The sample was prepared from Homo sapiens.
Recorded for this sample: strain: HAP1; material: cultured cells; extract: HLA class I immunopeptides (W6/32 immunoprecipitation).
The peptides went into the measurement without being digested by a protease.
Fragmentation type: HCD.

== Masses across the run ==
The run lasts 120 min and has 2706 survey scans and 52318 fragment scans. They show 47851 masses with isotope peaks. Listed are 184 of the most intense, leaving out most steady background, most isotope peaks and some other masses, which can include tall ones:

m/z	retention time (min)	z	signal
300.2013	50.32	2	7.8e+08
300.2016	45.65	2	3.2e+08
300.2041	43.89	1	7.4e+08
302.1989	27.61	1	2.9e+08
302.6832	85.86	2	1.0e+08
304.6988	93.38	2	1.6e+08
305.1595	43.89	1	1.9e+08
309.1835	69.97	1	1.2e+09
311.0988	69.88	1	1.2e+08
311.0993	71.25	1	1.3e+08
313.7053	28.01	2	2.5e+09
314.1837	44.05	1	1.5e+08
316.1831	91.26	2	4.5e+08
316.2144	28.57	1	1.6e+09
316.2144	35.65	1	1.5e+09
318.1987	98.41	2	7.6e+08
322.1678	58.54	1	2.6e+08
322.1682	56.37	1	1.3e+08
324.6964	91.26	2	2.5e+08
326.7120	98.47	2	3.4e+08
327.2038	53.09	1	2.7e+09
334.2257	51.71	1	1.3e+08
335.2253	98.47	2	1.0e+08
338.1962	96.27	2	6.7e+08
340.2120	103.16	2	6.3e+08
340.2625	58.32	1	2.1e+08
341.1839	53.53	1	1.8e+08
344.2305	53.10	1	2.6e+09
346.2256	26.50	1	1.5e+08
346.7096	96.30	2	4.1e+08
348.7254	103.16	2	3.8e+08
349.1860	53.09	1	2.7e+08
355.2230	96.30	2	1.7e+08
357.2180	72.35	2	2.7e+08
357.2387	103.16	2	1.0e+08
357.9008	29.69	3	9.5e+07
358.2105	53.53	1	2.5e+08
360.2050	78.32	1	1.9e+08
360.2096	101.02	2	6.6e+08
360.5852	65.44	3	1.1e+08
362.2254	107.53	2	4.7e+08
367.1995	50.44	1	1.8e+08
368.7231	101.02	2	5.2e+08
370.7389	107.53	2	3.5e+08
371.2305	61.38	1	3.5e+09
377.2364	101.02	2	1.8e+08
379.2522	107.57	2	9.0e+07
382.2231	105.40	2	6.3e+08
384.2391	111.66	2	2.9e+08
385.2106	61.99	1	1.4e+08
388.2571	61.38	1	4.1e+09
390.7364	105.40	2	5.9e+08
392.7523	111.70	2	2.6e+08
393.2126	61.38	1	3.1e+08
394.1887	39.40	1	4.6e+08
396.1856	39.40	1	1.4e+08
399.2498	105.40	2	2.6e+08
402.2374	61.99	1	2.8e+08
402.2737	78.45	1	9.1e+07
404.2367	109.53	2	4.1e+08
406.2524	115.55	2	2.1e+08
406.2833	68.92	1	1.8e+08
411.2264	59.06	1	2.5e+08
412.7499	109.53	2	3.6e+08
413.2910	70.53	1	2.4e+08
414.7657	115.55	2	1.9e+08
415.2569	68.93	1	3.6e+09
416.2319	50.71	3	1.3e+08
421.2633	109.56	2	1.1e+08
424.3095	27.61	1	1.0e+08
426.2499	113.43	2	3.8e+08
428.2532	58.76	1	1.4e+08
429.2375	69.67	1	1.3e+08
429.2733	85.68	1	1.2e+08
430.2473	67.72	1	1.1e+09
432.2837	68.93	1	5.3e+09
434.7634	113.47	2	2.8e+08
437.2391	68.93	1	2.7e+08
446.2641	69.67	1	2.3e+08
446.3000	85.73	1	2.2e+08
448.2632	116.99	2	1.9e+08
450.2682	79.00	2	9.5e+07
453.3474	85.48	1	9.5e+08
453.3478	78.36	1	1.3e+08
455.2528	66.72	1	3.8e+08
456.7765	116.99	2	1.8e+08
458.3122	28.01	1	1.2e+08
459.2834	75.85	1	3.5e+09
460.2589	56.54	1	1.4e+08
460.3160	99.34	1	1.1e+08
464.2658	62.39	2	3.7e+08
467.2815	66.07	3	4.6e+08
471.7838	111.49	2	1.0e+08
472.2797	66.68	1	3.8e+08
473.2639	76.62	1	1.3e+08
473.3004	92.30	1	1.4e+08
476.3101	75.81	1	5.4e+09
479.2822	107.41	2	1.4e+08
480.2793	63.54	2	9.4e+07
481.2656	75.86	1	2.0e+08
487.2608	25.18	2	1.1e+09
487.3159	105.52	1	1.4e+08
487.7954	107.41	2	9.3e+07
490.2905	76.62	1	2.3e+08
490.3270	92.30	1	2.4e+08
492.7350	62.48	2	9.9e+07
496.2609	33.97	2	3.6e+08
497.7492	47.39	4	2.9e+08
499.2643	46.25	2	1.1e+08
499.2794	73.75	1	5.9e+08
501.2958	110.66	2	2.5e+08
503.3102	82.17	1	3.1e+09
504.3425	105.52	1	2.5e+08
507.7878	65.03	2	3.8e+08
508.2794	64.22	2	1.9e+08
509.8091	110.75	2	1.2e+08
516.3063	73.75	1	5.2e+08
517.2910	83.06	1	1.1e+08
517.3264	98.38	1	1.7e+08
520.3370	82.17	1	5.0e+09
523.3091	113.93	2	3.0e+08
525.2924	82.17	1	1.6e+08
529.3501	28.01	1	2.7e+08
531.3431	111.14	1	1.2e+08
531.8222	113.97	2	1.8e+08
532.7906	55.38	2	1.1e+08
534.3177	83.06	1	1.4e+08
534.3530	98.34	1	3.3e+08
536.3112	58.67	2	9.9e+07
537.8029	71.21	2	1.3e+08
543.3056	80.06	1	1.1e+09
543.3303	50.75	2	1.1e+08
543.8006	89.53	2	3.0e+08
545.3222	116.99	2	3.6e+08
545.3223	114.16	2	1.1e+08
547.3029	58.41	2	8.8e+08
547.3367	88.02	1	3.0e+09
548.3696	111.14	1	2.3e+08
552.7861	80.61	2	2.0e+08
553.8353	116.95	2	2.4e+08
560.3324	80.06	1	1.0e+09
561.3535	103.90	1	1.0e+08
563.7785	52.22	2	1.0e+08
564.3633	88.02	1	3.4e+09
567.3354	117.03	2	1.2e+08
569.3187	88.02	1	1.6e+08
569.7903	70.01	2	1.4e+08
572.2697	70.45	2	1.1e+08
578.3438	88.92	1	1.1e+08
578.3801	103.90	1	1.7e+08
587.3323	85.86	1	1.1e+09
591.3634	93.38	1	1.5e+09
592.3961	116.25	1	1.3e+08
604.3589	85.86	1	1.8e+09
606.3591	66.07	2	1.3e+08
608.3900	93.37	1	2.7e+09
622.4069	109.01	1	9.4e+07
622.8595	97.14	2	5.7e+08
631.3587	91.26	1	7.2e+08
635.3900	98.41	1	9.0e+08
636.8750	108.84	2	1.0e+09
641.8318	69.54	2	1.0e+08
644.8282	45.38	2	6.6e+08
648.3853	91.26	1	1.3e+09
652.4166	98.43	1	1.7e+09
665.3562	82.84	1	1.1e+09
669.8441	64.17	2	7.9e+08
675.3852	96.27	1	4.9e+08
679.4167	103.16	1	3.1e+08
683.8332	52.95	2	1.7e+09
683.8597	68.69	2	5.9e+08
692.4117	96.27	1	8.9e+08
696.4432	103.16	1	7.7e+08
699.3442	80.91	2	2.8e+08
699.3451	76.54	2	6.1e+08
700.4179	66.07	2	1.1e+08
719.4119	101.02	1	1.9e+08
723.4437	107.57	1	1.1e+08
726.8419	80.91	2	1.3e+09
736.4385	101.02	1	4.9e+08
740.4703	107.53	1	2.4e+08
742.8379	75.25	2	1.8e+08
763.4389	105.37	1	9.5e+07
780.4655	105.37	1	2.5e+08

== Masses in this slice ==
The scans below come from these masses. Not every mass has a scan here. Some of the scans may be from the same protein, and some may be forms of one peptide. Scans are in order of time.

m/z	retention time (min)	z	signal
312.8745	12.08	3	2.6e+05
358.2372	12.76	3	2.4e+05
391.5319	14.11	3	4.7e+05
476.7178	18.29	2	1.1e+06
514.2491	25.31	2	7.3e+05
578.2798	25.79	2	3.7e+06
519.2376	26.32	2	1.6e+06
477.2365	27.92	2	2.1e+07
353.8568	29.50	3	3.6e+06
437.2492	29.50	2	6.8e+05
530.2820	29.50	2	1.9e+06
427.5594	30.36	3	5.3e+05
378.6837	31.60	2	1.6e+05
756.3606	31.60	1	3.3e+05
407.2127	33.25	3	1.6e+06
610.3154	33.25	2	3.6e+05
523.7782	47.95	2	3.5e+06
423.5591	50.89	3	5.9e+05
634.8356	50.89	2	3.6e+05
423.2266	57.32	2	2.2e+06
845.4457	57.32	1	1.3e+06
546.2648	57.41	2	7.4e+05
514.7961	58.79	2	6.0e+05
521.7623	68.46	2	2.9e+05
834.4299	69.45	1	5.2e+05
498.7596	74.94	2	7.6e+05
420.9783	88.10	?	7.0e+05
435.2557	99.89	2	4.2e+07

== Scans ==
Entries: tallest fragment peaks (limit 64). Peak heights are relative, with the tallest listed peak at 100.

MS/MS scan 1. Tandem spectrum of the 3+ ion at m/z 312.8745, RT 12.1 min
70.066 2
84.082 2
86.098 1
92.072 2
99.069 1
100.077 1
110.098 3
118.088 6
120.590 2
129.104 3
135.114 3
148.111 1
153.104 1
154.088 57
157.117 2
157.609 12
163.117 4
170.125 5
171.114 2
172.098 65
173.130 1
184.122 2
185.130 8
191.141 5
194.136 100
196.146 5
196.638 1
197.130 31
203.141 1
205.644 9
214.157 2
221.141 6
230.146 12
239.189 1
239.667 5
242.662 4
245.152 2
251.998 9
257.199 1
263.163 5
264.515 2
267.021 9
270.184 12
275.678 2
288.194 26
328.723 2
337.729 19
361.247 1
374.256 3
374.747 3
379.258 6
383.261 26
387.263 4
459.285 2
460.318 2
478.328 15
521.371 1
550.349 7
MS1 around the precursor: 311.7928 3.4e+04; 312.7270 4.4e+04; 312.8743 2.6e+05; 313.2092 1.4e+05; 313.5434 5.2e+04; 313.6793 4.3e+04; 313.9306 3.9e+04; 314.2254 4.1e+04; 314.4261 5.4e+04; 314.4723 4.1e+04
Proposed peptides: {"AVPGKPRLV": "about even, 40%"}
Source protein: Receptor-type tyrosine-protein phosphatase delta (PTPRD, P23468), if the peptide is right
Assignments: 194.136: y3(2+) | 550.349: b6 | 118.088: y1 | 387.263: y3 | 242.662: y4(2+) | 70.066: immonium P | 171.114: b2 | 84.082: immonium K-NH3 | 275.678: b6(2+) | 86.098: immonium L/I | 100.077: y1-H2O | 153.104: b2-H2O

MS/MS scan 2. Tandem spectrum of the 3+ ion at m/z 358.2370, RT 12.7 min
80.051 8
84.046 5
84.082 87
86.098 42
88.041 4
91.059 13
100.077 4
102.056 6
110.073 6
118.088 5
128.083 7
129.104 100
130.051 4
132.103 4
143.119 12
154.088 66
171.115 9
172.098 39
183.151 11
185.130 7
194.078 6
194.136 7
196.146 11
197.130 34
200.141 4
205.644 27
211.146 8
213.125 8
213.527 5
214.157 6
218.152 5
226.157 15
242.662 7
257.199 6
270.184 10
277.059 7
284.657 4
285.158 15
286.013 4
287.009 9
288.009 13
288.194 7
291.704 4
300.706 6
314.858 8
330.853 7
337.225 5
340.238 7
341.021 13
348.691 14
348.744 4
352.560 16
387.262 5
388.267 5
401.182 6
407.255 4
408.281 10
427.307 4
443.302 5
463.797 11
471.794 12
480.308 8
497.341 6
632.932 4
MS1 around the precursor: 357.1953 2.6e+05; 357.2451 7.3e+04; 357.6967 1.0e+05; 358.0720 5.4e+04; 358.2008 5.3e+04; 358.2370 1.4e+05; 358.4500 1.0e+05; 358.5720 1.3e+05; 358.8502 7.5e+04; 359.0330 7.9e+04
Proposed peptides: {"KEAKIRKSL": "about even, 55%"}
Source protein: Developmental pluripotency-associated protein 4 (DPPA4, Q7L190), if the peptide is right
Assignments: 84.082: immonium K-NH3 | 86.098: immonium L/I | 352.560: parent-NH3(3+) | 463.797: y8-H2O(2+) | 408.281: y7(2+) | 102.056: immonium E | 84.046: immonium E-H2O | 132.103: y1

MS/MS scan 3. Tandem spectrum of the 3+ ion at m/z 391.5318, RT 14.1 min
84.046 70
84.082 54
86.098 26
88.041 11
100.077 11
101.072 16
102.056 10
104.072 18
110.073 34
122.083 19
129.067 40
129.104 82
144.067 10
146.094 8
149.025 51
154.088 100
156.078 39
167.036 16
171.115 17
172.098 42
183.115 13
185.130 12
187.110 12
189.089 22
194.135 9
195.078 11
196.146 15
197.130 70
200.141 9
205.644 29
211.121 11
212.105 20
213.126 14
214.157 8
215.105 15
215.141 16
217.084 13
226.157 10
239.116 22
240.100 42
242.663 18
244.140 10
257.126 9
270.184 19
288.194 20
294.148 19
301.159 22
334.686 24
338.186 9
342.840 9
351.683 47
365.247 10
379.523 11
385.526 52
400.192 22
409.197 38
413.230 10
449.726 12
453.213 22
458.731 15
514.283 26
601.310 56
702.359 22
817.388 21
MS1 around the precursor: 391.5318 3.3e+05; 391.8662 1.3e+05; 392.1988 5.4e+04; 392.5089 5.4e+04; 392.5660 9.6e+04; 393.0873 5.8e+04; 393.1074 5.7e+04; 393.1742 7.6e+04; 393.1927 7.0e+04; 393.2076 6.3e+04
Proposed peptides: {"QQVDTSTRTH": "almost certain, 99%"}
Source protein: Keratin, type II cytoskeletal 1 (KRT1, P04264) (or a close relative), a common contaminant
Assignments: 84.046: immonium Q-NH3 | 601.310: y5 | 385.526: parent-H2O(3+) | 351.683: y6(2+) | 240.100: b2-NH3 | 129.067: y2(2+) | 156.078: y1 | 409.197: y7(2+) | 110.073: immonium H | 514.283: y4 | 453.213: b4-H2O | 301.159: y5(2+) | 400.192: y7-H2O(2+) | 702.359: y6 | 239.116: b2-H2O | 817.388: y7 | 101.072: a1 | 458.731: b8(2+) | 449.726: b8-H2O(2+) | 88.041: immonium D | 413.230: y3 | 338.186: b3-H2O | 257.126: b2

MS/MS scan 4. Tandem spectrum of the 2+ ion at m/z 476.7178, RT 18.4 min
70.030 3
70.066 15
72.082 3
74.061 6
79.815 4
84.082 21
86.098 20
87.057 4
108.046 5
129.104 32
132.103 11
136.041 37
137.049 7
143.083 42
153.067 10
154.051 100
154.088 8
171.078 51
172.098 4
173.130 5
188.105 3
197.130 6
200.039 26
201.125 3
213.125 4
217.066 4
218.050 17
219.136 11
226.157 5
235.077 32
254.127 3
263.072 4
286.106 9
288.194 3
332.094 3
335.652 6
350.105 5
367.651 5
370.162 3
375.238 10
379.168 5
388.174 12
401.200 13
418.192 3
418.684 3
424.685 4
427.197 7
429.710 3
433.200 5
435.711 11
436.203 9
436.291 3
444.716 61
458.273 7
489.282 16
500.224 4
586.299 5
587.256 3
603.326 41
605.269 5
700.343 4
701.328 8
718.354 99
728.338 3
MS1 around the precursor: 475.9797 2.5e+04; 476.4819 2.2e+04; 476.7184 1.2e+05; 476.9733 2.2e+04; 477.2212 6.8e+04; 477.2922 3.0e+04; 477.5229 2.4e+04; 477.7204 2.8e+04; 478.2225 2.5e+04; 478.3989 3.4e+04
Proposed peptides: {"SM[Oxidation]DNNRSL": "almost certain, 99%"}
Source protein: Keratin, type II cytoskeletal 1 (KRT1, P04264) (or a close relative), a common contaminant
Assignments: 718.354: y6 | 444.716: parent-CH4SO(2+) | 171.078: b2-CH4SO | 603.326: y5 | 235.077: b2 | 86.098: immonium L/I | 489.282: y4 | 401.200: y7-CH4SO(2+) | 132.103: y1 | 219.136: y2 | 375.238: y3 | 286.106: b3-CH4SO | 701.328: y6-NH3 | 433.200: y7(2+) | 350.105: b3 | 367.651: b6(2+) | 586.299: y5-NH3 | 500.224: internal-DNNR | 217.066: b2-H2O | 700.343: y6-H2O | 424.685: y7-NH3(2+) | 87.057: immonium N | 201.125: y2-H2O | 332.094: b3-H2O

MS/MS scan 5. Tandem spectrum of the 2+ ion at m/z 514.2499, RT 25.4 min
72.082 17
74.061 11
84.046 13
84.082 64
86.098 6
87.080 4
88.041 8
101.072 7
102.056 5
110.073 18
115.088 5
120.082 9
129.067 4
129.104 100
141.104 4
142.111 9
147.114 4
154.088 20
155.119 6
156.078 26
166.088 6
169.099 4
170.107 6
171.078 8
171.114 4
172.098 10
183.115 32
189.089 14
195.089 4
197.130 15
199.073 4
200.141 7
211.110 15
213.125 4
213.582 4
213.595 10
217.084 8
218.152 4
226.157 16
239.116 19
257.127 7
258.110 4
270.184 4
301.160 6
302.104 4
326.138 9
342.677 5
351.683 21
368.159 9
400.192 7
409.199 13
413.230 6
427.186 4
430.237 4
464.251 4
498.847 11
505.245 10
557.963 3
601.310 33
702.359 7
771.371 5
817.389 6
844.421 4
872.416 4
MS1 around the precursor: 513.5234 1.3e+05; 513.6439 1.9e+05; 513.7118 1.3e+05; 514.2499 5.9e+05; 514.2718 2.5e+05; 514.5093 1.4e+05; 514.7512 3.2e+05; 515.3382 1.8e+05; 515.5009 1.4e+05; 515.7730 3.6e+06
Compared with scan 3, this peptide measures about 145.09 Da lighter. The peaks in common include scan 3's y1, y3, y5, y5(2+), y6, y6(2+), y7 and y7(2+).
Proposed peptides: {"[Gln->pyro-Glu]-QVDTSTRTH": "almost certain, 99%"}
Source protein: Keratin, type II cytoskeletal 1 (KRT1, P04264) (or a close relative), a common contaminant
Assignments: 601.310: y5 | 183.115: a2 | 156.078: y1 | 351.683: y6(2+) | 239.116: y2-H2O | 110.073: immonium H | 72.082: immonium V | 211.110: b2 | 84.046: a1 | 409.199: y7(2+) | 74.061: immonium T | 505.245: parent-H2O(2+) | 326.138: b3 | 88.041: immonium D | 257.127: y2 | 101.072: immonium Q | 702.359: y6 | 400.192: y7-H2O(2+) | 301.160: y5(2+) | 413.230: y3 | 817.389: y7 | 771.371: b7 | 342.677: y6-H2O(2+) | 427.186: b4 | 872.416: b8 | 844.421: a8

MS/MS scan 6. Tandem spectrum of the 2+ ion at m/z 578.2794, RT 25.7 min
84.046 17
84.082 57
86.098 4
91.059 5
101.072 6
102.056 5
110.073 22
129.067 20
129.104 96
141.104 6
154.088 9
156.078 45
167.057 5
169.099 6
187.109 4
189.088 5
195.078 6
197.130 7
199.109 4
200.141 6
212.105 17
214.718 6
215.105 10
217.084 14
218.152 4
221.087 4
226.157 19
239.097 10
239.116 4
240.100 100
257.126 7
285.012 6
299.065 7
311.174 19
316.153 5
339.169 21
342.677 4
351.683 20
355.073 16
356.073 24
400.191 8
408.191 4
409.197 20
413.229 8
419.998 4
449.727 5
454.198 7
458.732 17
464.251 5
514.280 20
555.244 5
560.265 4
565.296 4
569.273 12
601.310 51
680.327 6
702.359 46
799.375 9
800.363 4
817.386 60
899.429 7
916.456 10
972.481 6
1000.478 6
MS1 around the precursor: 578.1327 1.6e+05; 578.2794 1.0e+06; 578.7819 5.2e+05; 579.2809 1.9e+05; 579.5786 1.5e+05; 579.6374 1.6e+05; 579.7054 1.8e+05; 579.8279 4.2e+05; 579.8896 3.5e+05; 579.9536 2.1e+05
Against scan 3, this peptide measures about 17.03 Da lighter. The peaks in common include scan 3's y1, y3, y4, y5, y6, y6(2+), y7 and y7(2+). Moved by the same mass: that scan's b2 to 240.100.
Proposed peptides: {"[Gln->pyro-Glu]-QQVDTSTRTH": "almost certain, 99%"}
Source protein: Keratin, type II cytoskeletal 1 (KRT1, P04264) (or a close relative), a common contaminant
Assignments: 240.100: b2 | 817.386: y7 | 601.310: y5 | 702.359: y6 | 156.078: y1 | 110.073: immonium H | 339.169: b3 | 514.280: y4 | 409.197: y7(2+) | 351.683: y6(2+) | 311.174: a3 | 84.046: a1 | 458.732: y8(2+) | 212.105: a2 | 217.084: internal-DT | 569.273: parent-H2O(2+) | 916.456: y8 | 215.105: internal-VD | 799.375: y7-H2O | 413.229: y3 | 400.191: y7-H2O(2+) | 899.429: b8 | 257.126: y2 | 454.198: b4 | 972.481: a9 | 1000.478: b9 | 101.072: immonium Q | 189.088: internal-TS | 449.727: y8-H2O(2+) | 316.153: internal-VDT | 555.244: b5 | 800.363: y7-NH3 | 187.109: internal-VD-CO | 342.677: y6-H2O(2+) | 239.116: y2-H2O

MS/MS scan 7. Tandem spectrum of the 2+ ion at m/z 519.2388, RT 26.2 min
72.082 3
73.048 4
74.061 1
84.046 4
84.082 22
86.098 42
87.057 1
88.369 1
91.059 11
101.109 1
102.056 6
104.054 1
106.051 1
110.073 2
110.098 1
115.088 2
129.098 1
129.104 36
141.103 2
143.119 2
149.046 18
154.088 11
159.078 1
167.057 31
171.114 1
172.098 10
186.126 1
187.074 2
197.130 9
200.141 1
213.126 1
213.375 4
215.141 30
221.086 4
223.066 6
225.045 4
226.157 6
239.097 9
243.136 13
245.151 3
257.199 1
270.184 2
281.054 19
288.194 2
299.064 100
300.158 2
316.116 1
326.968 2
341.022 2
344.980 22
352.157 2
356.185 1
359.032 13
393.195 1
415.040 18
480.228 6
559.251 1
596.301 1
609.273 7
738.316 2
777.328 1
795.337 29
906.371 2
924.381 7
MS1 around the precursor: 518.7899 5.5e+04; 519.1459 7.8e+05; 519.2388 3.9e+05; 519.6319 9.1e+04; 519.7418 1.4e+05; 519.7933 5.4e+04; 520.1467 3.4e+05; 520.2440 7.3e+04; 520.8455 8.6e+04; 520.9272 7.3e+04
Proposed peptides: {"LEGEESRMS": "almost certain, 99%"}
Source protein: Keratin, type II cytoskeletal 1 (KRT1, P04264) (or a close relative), a common contaminant
Assignments: 86.098: immonium L/I | 215.141: a2 | 795.337: y7 | 243.136: b2 | 924.381: y8 | 609.273: y5 | 102.056: immonium E | 480.228: y4 | 84.046: immonium E-H2O | 738.316: y6 | 906.371: y8-H2O | 300.158: b3 | 777.328: y7-H2O | 104.054: immonium M | 106.051: y1 | 316.116: internal-EGE | 393.195: y3

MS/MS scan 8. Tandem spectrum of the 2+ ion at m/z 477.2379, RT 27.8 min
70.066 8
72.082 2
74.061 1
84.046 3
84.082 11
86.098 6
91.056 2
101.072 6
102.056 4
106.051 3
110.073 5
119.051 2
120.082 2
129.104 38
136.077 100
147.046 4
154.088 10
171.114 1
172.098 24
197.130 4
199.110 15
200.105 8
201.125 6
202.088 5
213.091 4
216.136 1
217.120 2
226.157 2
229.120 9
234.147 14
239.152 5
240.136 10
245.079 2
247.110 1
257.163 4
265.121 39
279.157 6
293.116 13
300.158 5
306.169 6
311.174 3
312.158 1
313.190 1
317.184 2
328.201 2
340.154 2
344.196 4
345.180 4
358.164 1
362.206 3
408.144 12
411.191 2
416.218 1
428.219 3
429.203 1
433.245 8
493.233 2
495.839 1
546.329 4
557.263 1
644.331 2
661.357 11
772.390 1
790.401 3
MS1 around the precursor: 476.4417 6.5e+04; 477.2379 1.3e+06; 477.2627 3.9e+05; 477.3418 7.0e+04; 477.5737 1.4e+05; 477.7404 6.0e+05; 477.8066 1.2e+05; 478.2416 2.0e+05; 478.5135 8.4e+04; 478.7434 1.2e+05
Proposed peptides: {"YEDIAQKS": "almost certain, 99%"}
Source protein: Keratin, type II cytoskeletal 1 (KRT1, P04264) (or a close relative), a common contaminant
Assignments: 136.077: immonium Y | 265.121: a2 | 234.147: y2 | 293.116: b2 | 408.144: b3 | 661.357: y6 | 84.082: immonium K-NH3 | 229.120: internal-DI | 433.245: y4 | 200.105: internal-AQ | 201.125: internal-DI-CO | 101.072: immonium Q | 86.098: immonium L/I | 300.158: internal-DIA | 345.180: y3-NH3 | 102.056: immonium E | 344.196: y3-H2O | 546.329: y5 | 257.163: internal-QK | 790.401: y7 | 362.206: y3 | 84.046: immonium E-H2O | 106.051: y1 | 428.219: internal-DIAQ | 328.201: internal-AQK | 340.154: internal-EDI-H2O | 245.079: internal-ED | 644.331: y6-NH3 | 313.190: internal-IAQ | 358.164: internal-EDI | 416.218: y4-NH3 | 429.203: internal-EDIA | 772.390: y7-H2O | 216.136: y2-H2O

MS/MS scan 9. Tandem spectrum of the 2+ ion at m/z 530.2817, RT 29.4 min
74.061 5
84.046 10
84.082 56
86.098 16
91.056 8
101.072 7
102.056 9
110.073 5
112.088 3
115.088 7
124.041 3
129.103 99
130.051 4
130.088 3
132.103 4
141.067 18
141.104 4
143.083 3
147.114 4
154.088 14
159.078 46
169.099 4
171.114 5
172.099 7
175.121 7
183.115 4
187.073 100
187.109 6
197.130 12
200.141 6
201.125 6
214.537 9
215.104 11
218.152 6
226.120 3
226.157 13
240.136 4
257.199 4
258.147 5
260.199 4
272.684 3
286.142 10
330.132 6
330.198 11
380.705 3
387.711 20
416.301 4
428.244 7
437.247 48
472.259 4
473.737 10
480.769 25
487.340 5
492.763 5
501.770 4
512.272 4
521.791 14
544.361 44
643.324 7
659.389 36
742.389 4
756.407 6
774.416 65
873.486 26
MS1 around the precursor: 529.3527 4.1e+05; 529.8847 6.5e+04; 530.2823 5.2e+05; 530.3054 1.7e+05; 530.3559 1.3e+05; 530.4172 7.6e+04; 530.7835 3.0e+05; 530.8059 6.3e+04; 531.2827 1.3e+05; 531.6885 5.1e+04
Proposed peptides: {"GEVDDGARKL": "almost certain, 99%"}
Source protein: Methionine aminopeptidase 1 (METAP1, P53582)
Assignments: 187.073: b2 | 774.416: y7 | 84.082: immonium K-NH3 | 437.247: y8(2+) | 159.078: a2 | 544.361: y5 | 659.389: y6 | 873.486: y8 | 387.711: y7(2+) | 86.098: immonium L/I | 215.104: internal-VD | 330.198: y6(2+) | 84.046: immonium E-H2O | 286.142: b3 | 102.056: immonium E | 428.244: y8-H2O(2+) | 330.132: internal-VDD | 756.407: y7-H2O | 187.109: internal-VD-CO | 492.763: y9-H2O(2+) | 258.147: a3 | 487.340: y4 | 416.301: y3 | 501.770: y9(2+) | 132.103: y1 | 260.199: y2 | 272.684: y5(2+) | 112.088: immonium R-NH3

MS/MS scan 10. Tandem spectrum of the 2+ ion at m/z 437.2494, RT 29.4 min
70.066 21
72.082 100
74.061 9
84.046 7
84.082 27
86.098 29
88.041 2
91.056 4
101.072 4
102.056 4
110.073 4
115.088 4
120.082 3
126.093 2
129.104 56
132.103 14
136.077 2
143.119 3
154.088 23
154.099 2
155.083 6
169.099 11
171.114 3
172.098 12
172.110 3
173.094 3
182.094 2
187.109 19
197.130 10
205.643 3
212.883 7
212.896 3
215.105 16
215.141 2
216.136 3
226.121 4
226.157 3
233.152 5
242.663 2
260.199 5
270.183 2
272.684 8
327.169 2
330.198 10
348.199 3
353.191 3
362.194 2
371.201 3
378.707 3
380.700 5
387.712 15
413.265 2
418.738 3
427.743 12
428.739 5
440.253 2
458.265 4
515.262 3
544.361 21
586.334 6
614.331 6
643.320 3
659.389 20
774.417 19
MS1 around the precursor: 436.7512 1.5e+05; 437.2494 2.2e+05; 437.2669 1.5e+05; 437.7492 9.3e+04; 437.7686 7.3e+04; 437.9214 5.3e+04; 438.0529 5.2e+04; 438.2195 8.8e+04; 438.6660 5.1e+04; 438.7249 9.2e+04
Compared with scan 9, this peptide measures about 186.06 Da lighter. The peaks in common include that scan's y1, y2, y5, y5(2+), y6, y6(2+), y7 and y7(2+).
Proposed peptides: {"VDDGARKL": "almost certain, 98%"}
Source protein: Methionine aminopeptidase 1 (METAP1, P53582)
Assignments: 72.082: immonium V | 86.098: immonium L/I | 84.082: immonium K-NH3 | 544.361: y5 | 659.389: y6 | 774.417: y7 | 187.109: a2 | 215.105: b2 | 387.712: y7(2+) | 132.103: y1 | 330.198: y6(2+) | 272.684: y5(2+) | 260.199: y2 | 378.707: y7-H2O(2+) | 88.041: immonium D | 413.265: internal-GARK

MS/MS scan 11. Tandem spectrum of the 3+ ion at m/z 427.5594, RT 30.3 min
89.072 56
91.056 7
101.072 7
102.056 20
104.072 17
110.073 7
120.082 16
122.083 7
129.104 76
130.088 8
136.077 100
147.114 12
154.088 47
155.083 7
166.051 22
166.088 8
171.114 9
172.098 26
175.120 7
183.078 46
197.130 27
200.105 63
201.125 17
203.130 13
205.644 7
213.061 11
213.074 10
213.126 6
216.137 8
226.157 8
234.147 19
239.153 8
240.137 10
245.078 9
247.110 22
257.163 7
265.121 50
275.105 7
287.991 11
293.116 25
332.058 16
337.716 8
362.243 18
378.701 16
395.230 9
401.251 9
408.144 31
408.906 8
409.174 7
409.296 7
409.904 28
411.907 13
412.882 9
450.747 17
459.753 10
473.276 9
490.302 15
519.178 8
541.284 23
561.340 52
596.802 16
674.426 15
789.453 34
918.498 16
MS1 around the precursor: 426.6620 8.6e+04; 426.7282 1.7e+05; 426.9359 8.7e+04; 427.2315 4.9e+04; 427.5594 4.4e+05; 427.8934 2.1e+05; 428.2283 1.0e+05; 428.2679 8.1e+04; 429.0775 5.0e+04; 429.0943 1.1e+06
Proposed peptides: {"AQYEDIAQKSK": "almost certain, 99%"}
Source protein: Keratin, type II cytoskeletal 1 (KRT1, P04264) (or a close relative), a common contaminant
Assignments: 136.077: immonium Y | 129.104: y1-H2O | 200.105: b2 | 561.340: y5 | 265.121: internal-YE-CO | 183.078: b2-NH3 | 789.453: y7 | 408.144: internal-YED | 293.116: internal-YE | 541.284: y9(2+) | 102.056: immonium E | 234.147: y2 | 362.243: y3 | 450.747: y8-H2O(2+) | 918.498: y8 | 596.802: y10-NH3(2+) | 674.426: y6 | 490.302: y4 | 147.114: y1 | 459.753: y8(2+) | 245.078: internal-ED | 473.276: y4-NH3 | 395.230: y7(2+) | 216.137: y2-H2O | 130.088: y1-NH3 | 337.716: y6(2+) | 101.072: immonium Q | 275.105: internal-YE-H2O | 257.163: internal-QK

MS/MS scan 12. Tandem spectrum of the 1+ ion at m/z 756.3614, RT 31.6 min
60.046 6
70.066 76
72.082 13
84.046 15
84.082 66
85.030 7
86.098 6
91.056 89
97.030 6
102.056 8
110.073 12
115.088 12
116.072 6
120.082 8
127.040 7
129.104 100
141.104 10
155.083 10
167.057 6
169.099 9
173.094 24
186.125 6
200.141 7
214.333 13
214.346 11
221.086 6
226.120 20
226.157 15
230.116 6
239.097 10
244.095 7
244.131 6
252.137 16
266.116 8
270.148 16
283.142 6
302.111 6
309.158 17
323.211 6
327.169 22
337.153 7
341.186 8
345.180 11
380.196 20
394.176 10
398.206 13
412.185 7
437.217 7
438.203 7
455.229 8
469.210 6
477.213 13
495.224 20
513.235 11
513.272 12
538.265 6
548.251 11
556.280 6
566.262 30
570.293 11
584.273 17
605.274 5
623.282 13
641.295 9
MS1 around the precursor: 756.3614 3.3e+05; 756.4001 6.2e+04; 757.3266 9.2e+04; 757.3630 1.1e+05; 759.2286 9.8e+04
Proposed peptides: {"GEGPATAGP": "almost certain, 99%"}
Source protein: Caskin-2 (CASKIN2, Q8WXE0)
Assignments: 70.066: immonium P | 566.262: b7-H2O | 173.094: y2 | 327.169: y4-H2O | 495.224: b6-H2O | 226.120: y3-H2O | 584.273: b7 | 270.148: internal-PAT | 252.137: internal-PAT-H2O | 84.046: immonium E-H2O | 623.282: b8-H2O | 398.206: y5-H2O | 513.272: y6 | 570.293: y7 | 513.235: b6 | 345.180: y4 | 394.176: b5-H2O | 155.083: y2-H2O | 641.295: b8 | 102.056: immonium E | 341.186: internal-PATA | 244.095: b3 | 412.185: b5 | 116.072: y1 | 244.131: y3 | 230.116: internal-TAG | 556.280: a7

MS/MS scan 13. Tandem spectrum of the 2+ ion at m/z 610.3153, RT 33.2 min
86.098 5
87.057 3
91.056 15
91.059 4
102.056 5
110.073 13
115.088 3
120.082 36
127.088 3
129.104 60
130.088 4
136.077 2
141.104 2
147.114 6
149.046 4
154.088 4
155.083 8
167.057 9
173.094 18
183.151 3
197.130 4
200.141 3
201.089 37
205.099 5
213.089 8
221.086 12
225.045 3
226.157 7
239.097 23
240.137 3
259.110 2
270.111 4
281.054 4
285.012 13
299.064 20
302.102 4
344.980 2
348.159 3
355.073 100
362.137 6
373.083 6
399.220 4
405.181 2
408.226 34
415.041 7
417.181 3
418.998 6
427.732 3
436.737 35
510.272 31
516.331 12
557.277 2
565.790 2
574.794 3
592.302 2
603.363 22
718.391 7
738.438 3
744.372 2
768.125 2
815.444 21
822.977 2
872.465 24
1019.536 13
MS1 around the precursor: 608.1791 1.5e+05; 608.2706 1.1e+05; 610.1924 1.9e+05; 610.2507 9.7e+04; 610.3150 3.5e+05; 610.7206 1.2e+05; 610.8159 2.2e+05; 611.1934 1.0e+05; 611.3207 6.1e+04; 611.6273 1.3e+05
Proposed peptides: {"AEFGPDSGGRVK": "almost certain, 99%"}
Source protein: YEATS domain-containing protein 4 (YEATS4, O95619)
Assignments: 129.104: y1-H2O | 201.089: b2 | 120.082: immonium F | 436.737: y9(2+) | 408.226: y8(2+) | 510.272: y10(2+) | 872.465: y9 | 603.363: y6 | 815.444: y8 | 173.094: a2 | 1019.536: y10 | 516.331: y5 | 155.083: internal-GP | 213.089: internal-PD | 718.391: y7 | 147.114: y1 | 102.056: immonium E | 205.099: internal-FG | 270.111: internal-GPD | 399.220: y8-H2O(2+) | 130.088: y1-NH3 | 127.088: internal-GP-CO | 348.159: b3 | 417.181: internal-FGPD | 427.732: y9-H2O(2+) | 574.794: y11(2+) | 405.181: b4 | 565.790: y11-H2O(2+)

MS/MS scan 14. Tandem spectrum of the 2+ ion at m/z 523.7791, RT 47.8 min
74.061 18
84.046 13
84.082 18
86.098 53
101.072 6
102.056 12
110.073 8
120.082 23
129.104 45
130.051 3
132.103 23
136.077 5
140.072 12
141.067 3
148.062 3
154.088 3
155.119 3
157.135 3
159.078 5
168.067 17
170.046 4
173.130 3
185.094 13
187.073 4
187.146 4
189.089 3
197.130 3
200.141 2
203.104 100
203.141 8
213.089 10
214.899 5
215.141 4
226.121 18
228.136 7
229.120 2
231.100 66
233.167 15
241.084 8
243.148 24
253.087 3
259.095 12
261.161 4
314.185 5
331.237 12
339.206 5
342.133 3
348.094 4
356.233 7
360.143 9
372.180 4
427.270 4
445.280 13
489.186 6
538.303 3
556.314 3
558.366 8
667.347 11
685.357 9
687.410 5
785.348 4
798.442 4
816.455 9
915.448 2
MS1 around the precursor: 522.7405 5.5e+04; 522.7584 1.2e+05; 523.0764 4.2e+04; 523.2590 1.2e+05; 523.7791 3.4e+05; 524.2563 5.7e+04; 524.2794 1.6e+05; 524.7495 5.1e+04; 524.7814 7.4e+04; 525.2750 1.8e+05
Proposed peptides: {"TEEEINKAL": "almost certain, 99%"}
Source protein: Kinetochore protein NDC80 homolog (NDC80, O14777)
Assignments: 203.104: a2 | 231.100: b2 | 86.098: immonium L/I | 243.148: internal-NK | 132.103: y1 | 74.061: a1 | 84.082: immonium K-NH3 | 445.280: y4 | 84.046: immonium E-H2O | 102.056: immonium E | 331.237: y3 | 259.095: internal-EE | 213.089: b2-H2O | 816.455: y7 | 360.143: b3 | 558.366: y5 | 203.141: y2 | 241.084: internal-EE-H2O | 356.233: internal-INK | 228.136: internal-IN | 489.186: b4 | 314.185: internal-NKA | 687.410: y6 | 798.442: y7-H2O | 427.270: y4-H2O | 372.180: internal-EEI | 342.133: b3-H2O | 915.448: b8 | 200.141: internal-KA

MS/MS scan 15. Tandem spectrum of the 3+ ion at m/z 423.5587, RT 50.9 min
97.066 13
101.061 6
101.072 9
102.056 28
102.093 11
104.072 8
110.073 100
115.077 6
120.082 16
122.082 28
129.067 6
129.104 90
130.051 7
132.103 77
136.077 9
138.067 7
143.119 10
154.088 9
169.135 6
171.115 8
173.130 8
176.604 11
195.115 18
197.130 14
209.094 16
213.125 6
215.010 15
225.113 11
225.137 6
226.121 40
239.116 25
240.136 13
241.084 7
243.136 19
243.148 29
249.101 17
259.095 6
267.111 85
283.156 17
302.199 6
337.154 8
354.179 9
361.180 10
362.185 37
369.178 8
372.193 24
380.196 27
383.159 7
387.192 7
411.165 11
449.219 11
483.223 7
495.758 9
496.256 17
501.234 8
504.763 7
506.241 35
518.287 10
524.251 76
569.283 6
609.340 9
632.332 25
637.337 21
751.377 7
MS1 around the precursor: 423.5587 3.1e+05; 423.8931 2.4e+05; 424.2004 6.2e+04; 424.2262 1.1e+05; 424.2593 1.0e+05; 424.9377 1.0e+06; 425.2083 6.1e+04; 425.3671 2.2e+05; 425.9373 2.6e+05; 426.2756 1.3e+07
Proposed peptides: {"HELSGLNKEEL": "almost certain, 99%"}
Source protein: Zinc finger CCCH-type antiviral protein 1 (ZC3HAV1, Q7Z2W4)
Assignments: 110.073: immonium H | 267.111: b2 | 132.103: y1 | 524.251: b5 | 362.185: b3-H2O | 506.241: b5-H2O | 243.148: internal-NK | 102.056: immonium E | 380.196: b3 | 632.332: y5 | 239.116: a2 | 372.193: internal-NKE | 637.337: b6 | 243.136: y2-H2O | 249.101: b2-H2O | 496.256: a5 | 449.219: b4-H2O | 225.113: b4-H2O(2+) | 143.119: internal-GL-CO | 518.287: y4 | 354.179: internal-NKE-H2O | 495.758: b9-H2O(2+) | 609.340: a6 | 501.234: internal-NKEE | 369.178: internal-KEE-H2O | 171.115: internal-GL | 751.377: b7 | 387.192: internal-KEE | 504.763: b9(2+) | 241.084: internal-EE-H2O | 259.095: internal-EE | 569.283: b10(2+)

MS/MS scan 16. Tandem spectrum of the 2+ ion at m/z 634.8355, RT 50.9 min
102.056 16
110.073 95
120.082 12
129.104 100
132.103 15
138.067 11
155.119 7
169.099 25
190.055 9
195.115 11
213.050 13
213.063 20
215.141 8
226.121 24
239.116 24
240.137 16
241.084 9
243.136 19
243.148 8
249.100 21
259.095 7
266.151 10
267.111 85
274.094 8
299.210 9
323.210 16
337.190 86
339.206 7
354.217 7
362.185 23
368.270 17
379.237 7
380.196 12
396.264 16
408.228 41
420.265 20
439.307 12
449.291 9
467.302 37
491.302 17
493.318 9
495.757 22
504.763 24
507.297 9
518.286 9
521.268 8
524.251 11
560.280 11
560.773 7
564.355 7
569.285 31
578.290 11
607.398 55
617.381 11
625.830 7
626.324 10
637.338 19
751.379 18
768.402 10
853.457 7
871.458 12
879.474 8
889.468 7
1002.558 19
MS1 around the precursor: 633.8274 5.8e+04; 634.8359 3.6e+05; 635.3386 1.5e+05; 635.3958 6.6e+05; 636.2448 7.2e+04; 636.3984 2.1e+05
Same neutral mass as scan 15, at another charge and at about the same time. Shared peaks include scan 15's b3, b5, b6, b7, b9(2+), b10(2+), y1 and y4.
Proposed peptides: {"HELSGLNKEEL": "almost certain, 99%"}
Source protein: Zinc finger CCCH-type antiviral protein 1 (ZC3HAV1, Q7Z2W4)
Assignments: 110.073: immonium H | 267.111: b2 | 569.285: b10(2+) | 504.763: b9(2+) | 239.116: a2 | 362.185: b3-H2O | 495.757: b9-H2O(2+) | 249.100: b2-H2O | 1002.558: y9 | 243.136: y2-H2O | 637.338: b6 | 751.379: b7 | 102.056: immonium E | 132.103: y1 | 380.196: b3 | 871.458: y8-H2O | 560.280: b10-H2O(2+) | 524.251: b5 | 626.324: parent-NH3(2+) | 518.286: y4 | 241.084: internal-EE-H2O | 243.148: internal-NK | 879.474: b8 | 625.830: parent-H2O(2+) | 889.468: y8 | 259.095: internal-EE | 560.773: b10-NH3(2+)

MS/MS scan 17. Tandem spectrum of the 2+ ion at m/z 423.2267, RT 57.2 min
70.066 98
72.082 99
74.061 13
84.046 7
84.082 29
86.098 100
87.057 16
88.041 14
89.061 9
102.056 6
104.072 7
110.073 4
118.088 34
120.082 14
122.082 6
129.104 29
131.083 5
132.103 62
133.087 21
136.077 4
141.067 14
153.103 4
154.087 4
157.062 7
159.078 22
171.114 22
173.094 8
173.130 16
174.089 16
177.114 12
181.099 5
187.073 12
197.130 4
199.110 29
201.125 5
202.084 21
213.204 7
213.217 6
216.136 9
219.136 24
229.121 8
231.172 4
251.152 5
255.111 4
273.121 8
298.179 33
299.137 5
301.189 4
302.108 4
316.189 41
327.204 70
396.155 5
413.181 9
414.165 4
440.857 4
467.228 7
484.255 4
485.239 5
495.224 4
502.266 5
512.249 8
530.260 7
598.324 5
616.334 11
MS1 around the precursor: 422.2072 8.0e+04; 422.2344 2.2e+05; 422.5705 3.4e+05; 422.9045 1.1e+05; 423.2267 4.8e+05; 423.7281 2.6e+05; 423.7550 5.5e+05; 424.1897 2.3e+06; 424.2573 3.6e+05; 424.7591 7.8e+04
Proposed peptides: {"NSATGVPTV": "highly likely, 90%"}
Source protein: Polyadenylate-binding protein 1 (PABPC1, P11940) (or a close relative)
Assignments: 72.082: immonium V | 70.066: immonium P | 316.189: y3 | 118.088: y1 | 298.179: y3-H2O | 219.136: y2 | 202.084: b2 | 174.089: a2 | 87.057: a1 | 74.061: immonium T | 413.181: b5-H2O | 512.249: b6-H2O | 273.121: b3 | 530.260: b6 | 201.125: y2-H2O | 502.266: a6 | 414.165: b5-NH3 | 255.111: b3-H2O

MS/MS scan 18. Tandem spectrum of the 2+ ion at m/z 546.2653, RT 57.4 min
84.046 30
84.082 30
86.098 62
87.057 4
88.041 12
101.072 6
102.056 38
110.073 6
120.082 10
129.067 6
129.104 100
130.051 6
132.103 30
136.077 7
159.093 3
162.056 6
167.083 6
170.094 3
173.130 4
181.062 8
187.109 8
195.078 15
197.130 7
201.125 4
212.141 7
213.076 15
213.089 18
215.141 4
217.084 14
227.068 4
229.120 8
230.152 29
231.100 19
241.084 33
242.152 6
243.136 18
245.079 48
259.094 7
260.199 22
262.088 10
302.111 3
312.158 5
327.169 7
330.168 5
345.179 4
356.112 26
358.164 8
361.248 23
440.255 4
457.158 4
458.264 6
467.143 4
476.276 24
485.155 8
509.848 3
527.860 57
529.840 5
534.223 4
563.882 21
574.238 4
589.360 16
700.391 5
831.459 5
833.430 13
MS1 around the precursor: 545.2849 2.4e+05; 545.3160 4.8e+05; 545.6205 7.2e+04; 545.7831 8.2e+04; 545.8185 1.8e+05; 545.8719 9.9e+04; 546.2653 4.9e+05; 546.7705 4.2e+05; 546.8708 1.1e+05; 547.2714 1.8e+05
Proposed peptides: {"EEDELDTKL": "almost certain, 99%"}
Source protein: Astrocytic phosphoprotein PEA-15 (PEA15, Q15121)
Assignments: 86.098: immonium L/I | 102.056: a1 | 241.084: b2-H2O | 132.103: y1 | 84.082: immonium K-NH3 | 84.046: immonium E-H2O | 356.112: b3-H2O | 476.276: y4 | 361.248: y3 | 260.199: y2 | 231.100: a2 | 589.360: y5 | 833.430: y7 | 88.041: immonium D | 485.155: b4-H2O | 358.164: internal-DEL | 259.094: b2 | 327.169: internal-DTK-H2O | 458.264: y4-H2O | 312.158: internal-LDT-H2O | 700.391: y6-H2O | 330.168: internal-LDT | 345.179: internal-DTK

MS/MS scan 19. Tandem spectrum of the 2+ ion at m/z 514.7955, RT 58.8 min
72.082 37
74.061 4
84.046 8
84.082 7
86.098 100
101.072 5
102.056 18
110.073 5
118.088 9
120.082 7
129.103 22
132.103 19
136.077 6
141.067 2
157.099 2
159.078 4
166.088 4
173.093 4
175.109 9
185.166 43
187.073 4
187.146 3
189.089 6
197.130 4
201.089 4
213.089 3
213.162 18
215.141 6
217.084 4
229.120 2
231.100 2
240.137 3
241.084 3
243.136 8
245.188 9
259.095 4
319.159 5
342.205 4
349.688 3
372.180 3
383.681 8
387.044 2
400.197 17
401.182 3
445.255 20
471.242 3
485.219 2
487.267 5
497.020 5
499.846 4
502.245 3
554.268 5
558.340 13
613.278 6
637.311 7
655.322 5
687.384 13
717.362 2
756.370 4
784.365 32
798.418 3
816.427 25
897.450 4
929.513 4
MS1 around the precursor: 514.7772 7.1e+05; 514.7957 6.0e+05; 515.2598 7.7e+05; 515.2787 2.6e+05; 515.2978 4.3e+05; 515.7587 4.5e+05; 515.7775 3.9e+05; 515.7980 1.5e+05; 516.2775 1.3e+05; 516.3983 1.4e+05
Proposed peptides: {"VLEEIGNRV": "almost certain, 99%"}
Source protein: G2/mitotic-specific cyclin-B2 (CCNB2, O95067)
Assignments: 86.098: immonium L/I | 185.166: a2 | 72.082: immonium V | 816.427: y7 | 445.255: y4 | 102.056: immonium E | 213.162: b2 | 558.340: y5 | 687.384: y6 | 118.088: y1 | 243.136: internal-LE | 84.046: immonium E-H2O | 215.141: internal-LE-CO | 929.513: y8 | 259.095: internal-EE | 342.205: b3 | 798.418: y7-H2O | 372.180: internal-LEE | 241.084: internal-EE-H2O | 231.100: internal-EE-CO

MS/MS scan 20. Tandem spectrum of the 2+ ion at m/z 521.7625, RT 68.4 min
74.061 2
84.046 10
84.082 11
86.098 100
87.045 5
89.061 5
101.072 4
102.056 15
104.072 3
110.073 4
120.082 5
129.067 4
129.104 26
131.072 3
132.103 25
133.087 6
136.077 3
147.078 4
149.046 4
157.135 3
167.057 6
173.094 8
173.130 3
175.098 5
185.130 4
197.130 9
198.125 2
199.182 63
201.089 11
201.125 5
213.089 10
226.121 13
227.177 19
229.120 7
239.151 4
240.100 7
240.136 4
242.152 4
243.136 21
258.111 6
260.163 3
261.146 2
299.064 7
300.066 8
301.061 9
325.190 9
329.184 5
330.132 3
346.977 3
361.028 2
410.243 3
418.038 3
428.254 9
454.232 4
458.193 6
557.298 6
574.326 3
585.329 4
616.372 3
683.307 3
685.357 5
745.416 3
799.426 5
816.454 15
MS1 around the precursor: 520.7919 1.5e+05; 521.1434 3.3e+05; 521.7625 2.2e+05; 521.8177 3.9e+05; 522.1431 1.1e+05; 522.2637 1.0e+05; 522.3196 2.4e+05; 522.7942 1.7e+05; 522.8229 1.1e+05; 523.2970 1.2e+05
Proposed peptides: {"AEEQPQVEL": "almost certain, 99%"}
Source protein: Chloride intracellular channel protein 1 (CLIC1, O00299)
Assignments: 86.098: immonium L/I | 132.103: y1 | 243.136: y2-H2O | 102.056: immonium E | 201.089: b2 | 84.046: immonium E-H2O | 325.190: internal-PQV | 173.094: a2 | 458.193: b4 | 101.072: immonium Q | 585.329: y5 | 454.232: internal-PQVE | 330.132: b3 | 683.307: b6 | 261.146: y2

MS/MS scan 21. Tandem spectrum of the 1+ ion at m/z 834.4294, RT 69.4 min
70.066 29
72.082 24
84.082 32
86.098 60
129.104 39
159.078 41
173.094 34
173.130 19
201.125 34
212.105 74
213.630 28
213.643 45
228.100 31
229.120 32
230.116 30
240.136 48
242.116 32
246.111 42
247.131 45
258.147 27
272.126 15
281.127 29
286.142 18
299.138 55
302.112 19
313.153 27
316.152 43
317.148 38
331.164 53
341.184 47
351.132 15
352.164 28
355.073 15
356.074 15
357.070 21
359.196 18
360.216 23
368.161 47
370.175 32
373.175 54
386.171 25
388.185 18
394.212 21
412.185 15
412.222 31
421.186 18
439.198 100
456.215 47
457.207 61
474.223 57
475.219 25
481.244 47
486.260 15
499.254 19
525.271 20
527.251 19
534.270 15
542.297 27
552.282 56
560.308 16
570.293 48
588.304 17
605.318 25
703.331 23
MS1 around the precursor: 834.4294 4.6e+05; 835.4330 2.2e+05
Proposed peptides: {"ASATGSLDL": "almost certain, 99%"}
Source protein: ATPase family AAA domain-containing protein 2 (ATAD2, Q6PL18)
Assignments: 457.207: b6-H2O | 86.098: immonium L/I | 373.175: internal-GSLD | 331.164: b4 | 570.293: b7-H2O | 240.136: internal-GSL-H2O | 247.131: y2 | 316.152: internal-SLD | 246.111: internal-TGS | 159.078: b2 | 317.148: internal-SATG | 370.175: b5-H2O | 229.120: y2-H2O | 228.100: internal-TGS-H2O | 230.116: b3 | 258.147: internal-GSL | 313.153: b4-H2O | 605.318: y6 | 475.219: b6 | 703.331: b8 | 360.216: y3 | 359.196: internal-TGSL | 388.185: b5 | 588.304: b7 | 560.308: a7 | 486.260: y5-H2O

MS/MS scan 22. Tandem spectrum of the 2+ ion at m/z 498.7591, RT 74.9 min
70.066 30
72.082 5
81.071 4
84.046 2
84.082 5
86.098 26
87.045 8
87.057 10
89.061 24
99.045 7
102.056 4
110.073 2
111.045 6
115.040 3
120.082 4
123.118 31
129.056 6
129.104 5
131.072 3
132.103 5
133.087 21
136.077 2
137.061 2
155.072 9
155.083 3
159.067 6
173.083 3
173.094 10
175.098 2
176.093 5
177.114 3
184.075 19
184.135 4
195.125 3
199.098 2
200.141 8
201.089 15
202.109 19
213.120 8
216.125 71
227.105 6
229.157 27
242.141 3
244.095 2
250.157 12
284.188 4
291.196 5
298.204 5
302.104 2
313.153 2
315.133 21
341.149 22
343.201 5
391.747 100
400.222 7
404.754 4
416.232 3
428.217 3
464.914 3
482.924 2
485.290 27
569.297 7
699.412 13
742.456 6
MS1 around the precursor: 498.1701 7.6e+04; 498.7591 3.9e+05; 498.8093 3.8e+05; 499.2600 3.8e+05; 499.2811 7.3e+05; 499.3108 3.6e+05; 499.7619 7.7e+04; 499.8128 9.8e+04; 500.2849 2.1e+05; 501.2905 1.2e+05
Proposed peptides: {"AENIPENPL": "almost certain, 99%"}
Source protein: Signal transducer and activator of transcription 1-alpha/beta (STAT1, P42224) (or a close relative)
Assignments: 70.066: immonium P | 229.157: y2 | 86.098: immonium L/I | 341.149: internal-PEN | 315.133: b3 | 201.089: b2 | 173.094: a2 | 87.057: immonium N | 400.222: a4 | 569.297: y5 | 343.201: y3 | 132.103: y1 | 102.056: immonium E | 428.217: b4 | 84.046: immonium E-H2O

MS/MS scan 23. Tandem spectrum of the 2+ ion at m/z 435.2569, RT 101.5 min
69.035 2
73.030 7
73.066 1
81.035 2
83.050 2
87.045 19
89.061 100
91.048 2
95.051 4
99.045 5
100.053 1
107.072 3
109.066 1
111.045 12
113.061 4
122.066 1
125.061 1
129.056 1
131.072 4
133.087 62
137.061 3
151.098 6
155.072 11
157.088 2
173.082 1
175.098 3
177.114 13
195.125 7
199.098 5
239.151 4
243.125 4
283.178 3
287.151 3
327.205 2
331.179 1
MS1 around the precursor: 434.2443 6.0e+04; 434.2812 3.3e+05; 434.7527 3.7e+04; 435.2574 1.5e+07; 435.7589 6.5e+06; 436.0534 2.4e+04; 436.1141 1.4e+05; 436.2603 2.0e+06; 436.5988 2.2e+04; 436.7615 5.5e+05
Proposed peptides: unknown

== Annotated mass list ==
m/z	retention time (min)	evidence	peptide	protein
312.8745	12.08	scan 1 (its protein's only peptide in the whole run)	AVPGKPRLV (only a guess)	PTPRD, if the peptide is right (rests on one peptide)
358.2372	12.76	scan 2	KEAKIRKSL (uncertain)	DPPA4, if the peptide is right
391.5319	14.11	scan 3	QQVDTSTRTH	KRT1 (or a close relative), a contaminant
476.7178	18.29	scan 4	SM[Oxidation]DNNRSL	KRT1 (or a close relative), a contaminant
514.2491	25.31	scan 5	[Gln->pyro-Glu]-QVDTSTRTH	KRT1 (or a close relative), a contaminant
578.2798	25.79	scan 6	[Gln->pyro-Glu]-QQVDTSTRTH	KRT1 (or a close relative), a contaminant
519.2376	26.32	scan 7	LEGEESRMS	KRT1 (or a close relative), a contaminant
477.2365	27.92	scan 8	YEDIAQKS	KRT1 (or a close relative), a contaminant
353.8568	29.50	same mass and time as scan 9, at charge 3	GEVDDGARKL	METAP1
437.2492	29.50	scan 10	VDDGARKL	METAP1
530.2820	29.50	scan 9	GEVDDGARKL	METAP1
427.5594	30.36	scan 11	AQYEDIAQKSK	KRT1 (or a close relative), a contaminant
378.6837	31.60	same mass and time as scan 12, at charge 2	GEGPATAGP	CASKIN2
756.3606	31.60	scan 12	GEGPATAGP	CASKIN2
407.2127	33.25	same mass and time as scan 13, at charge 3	AEFGPDSGGRVK	YEATS4
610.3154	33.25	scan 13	AEFGPDSGGRVK	YEATS4
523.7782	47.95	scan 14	TEEEINKAL	NDC80
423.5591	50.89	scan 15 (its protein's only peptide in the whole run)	HELSGLNKEEL	ZC3HAV1 (rests on one peptide)
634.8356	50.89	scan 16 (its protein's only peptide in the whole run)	HELSGLNKEEL	ZC3HAV1 (rests on one peptide)
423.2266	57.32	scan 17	NSATGVPTV	PABPC1 (or a close relative)
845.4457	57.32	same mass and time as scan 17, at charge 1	NSATGVPTV	PABPC1 (or a close relative)
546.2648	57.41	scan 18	EEDELDTKL	PEA15
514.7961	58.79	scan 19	VLEEIGNRV	CCNB2
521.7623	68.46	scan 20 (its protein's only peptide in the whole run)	AEEQPQVEL	CLIC1 (rests on one peptide)
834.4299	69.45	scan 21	ASATGSLDL	ATAD2
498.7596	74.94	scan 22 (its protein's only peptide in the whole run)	AENIPENPL	STAT1 (or a close relative) (rests on one peptide)
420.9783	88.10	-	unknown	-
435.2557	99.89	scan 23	probably an ethoxylated polymer, one of a series 44.026 Da apart in neutral mass	-

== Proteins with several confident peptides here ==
- Scans 3, 4, 5, 6, 7, 8 and 11: 6 peptides of Keratin, type II cytoskeletal 1 (KRT1, P04264), a common contaminant. These scans cover residues 216-225, 338-345, 356-366 and 486-494 of its 644 residues. 2 of the peptides could also come from a close relative.
- Scans 9 and 10: 2 peptides of Methionine aminopeptidase 1 (METAP1, P53582). These scans cover residues 239-248 of its 386 residues.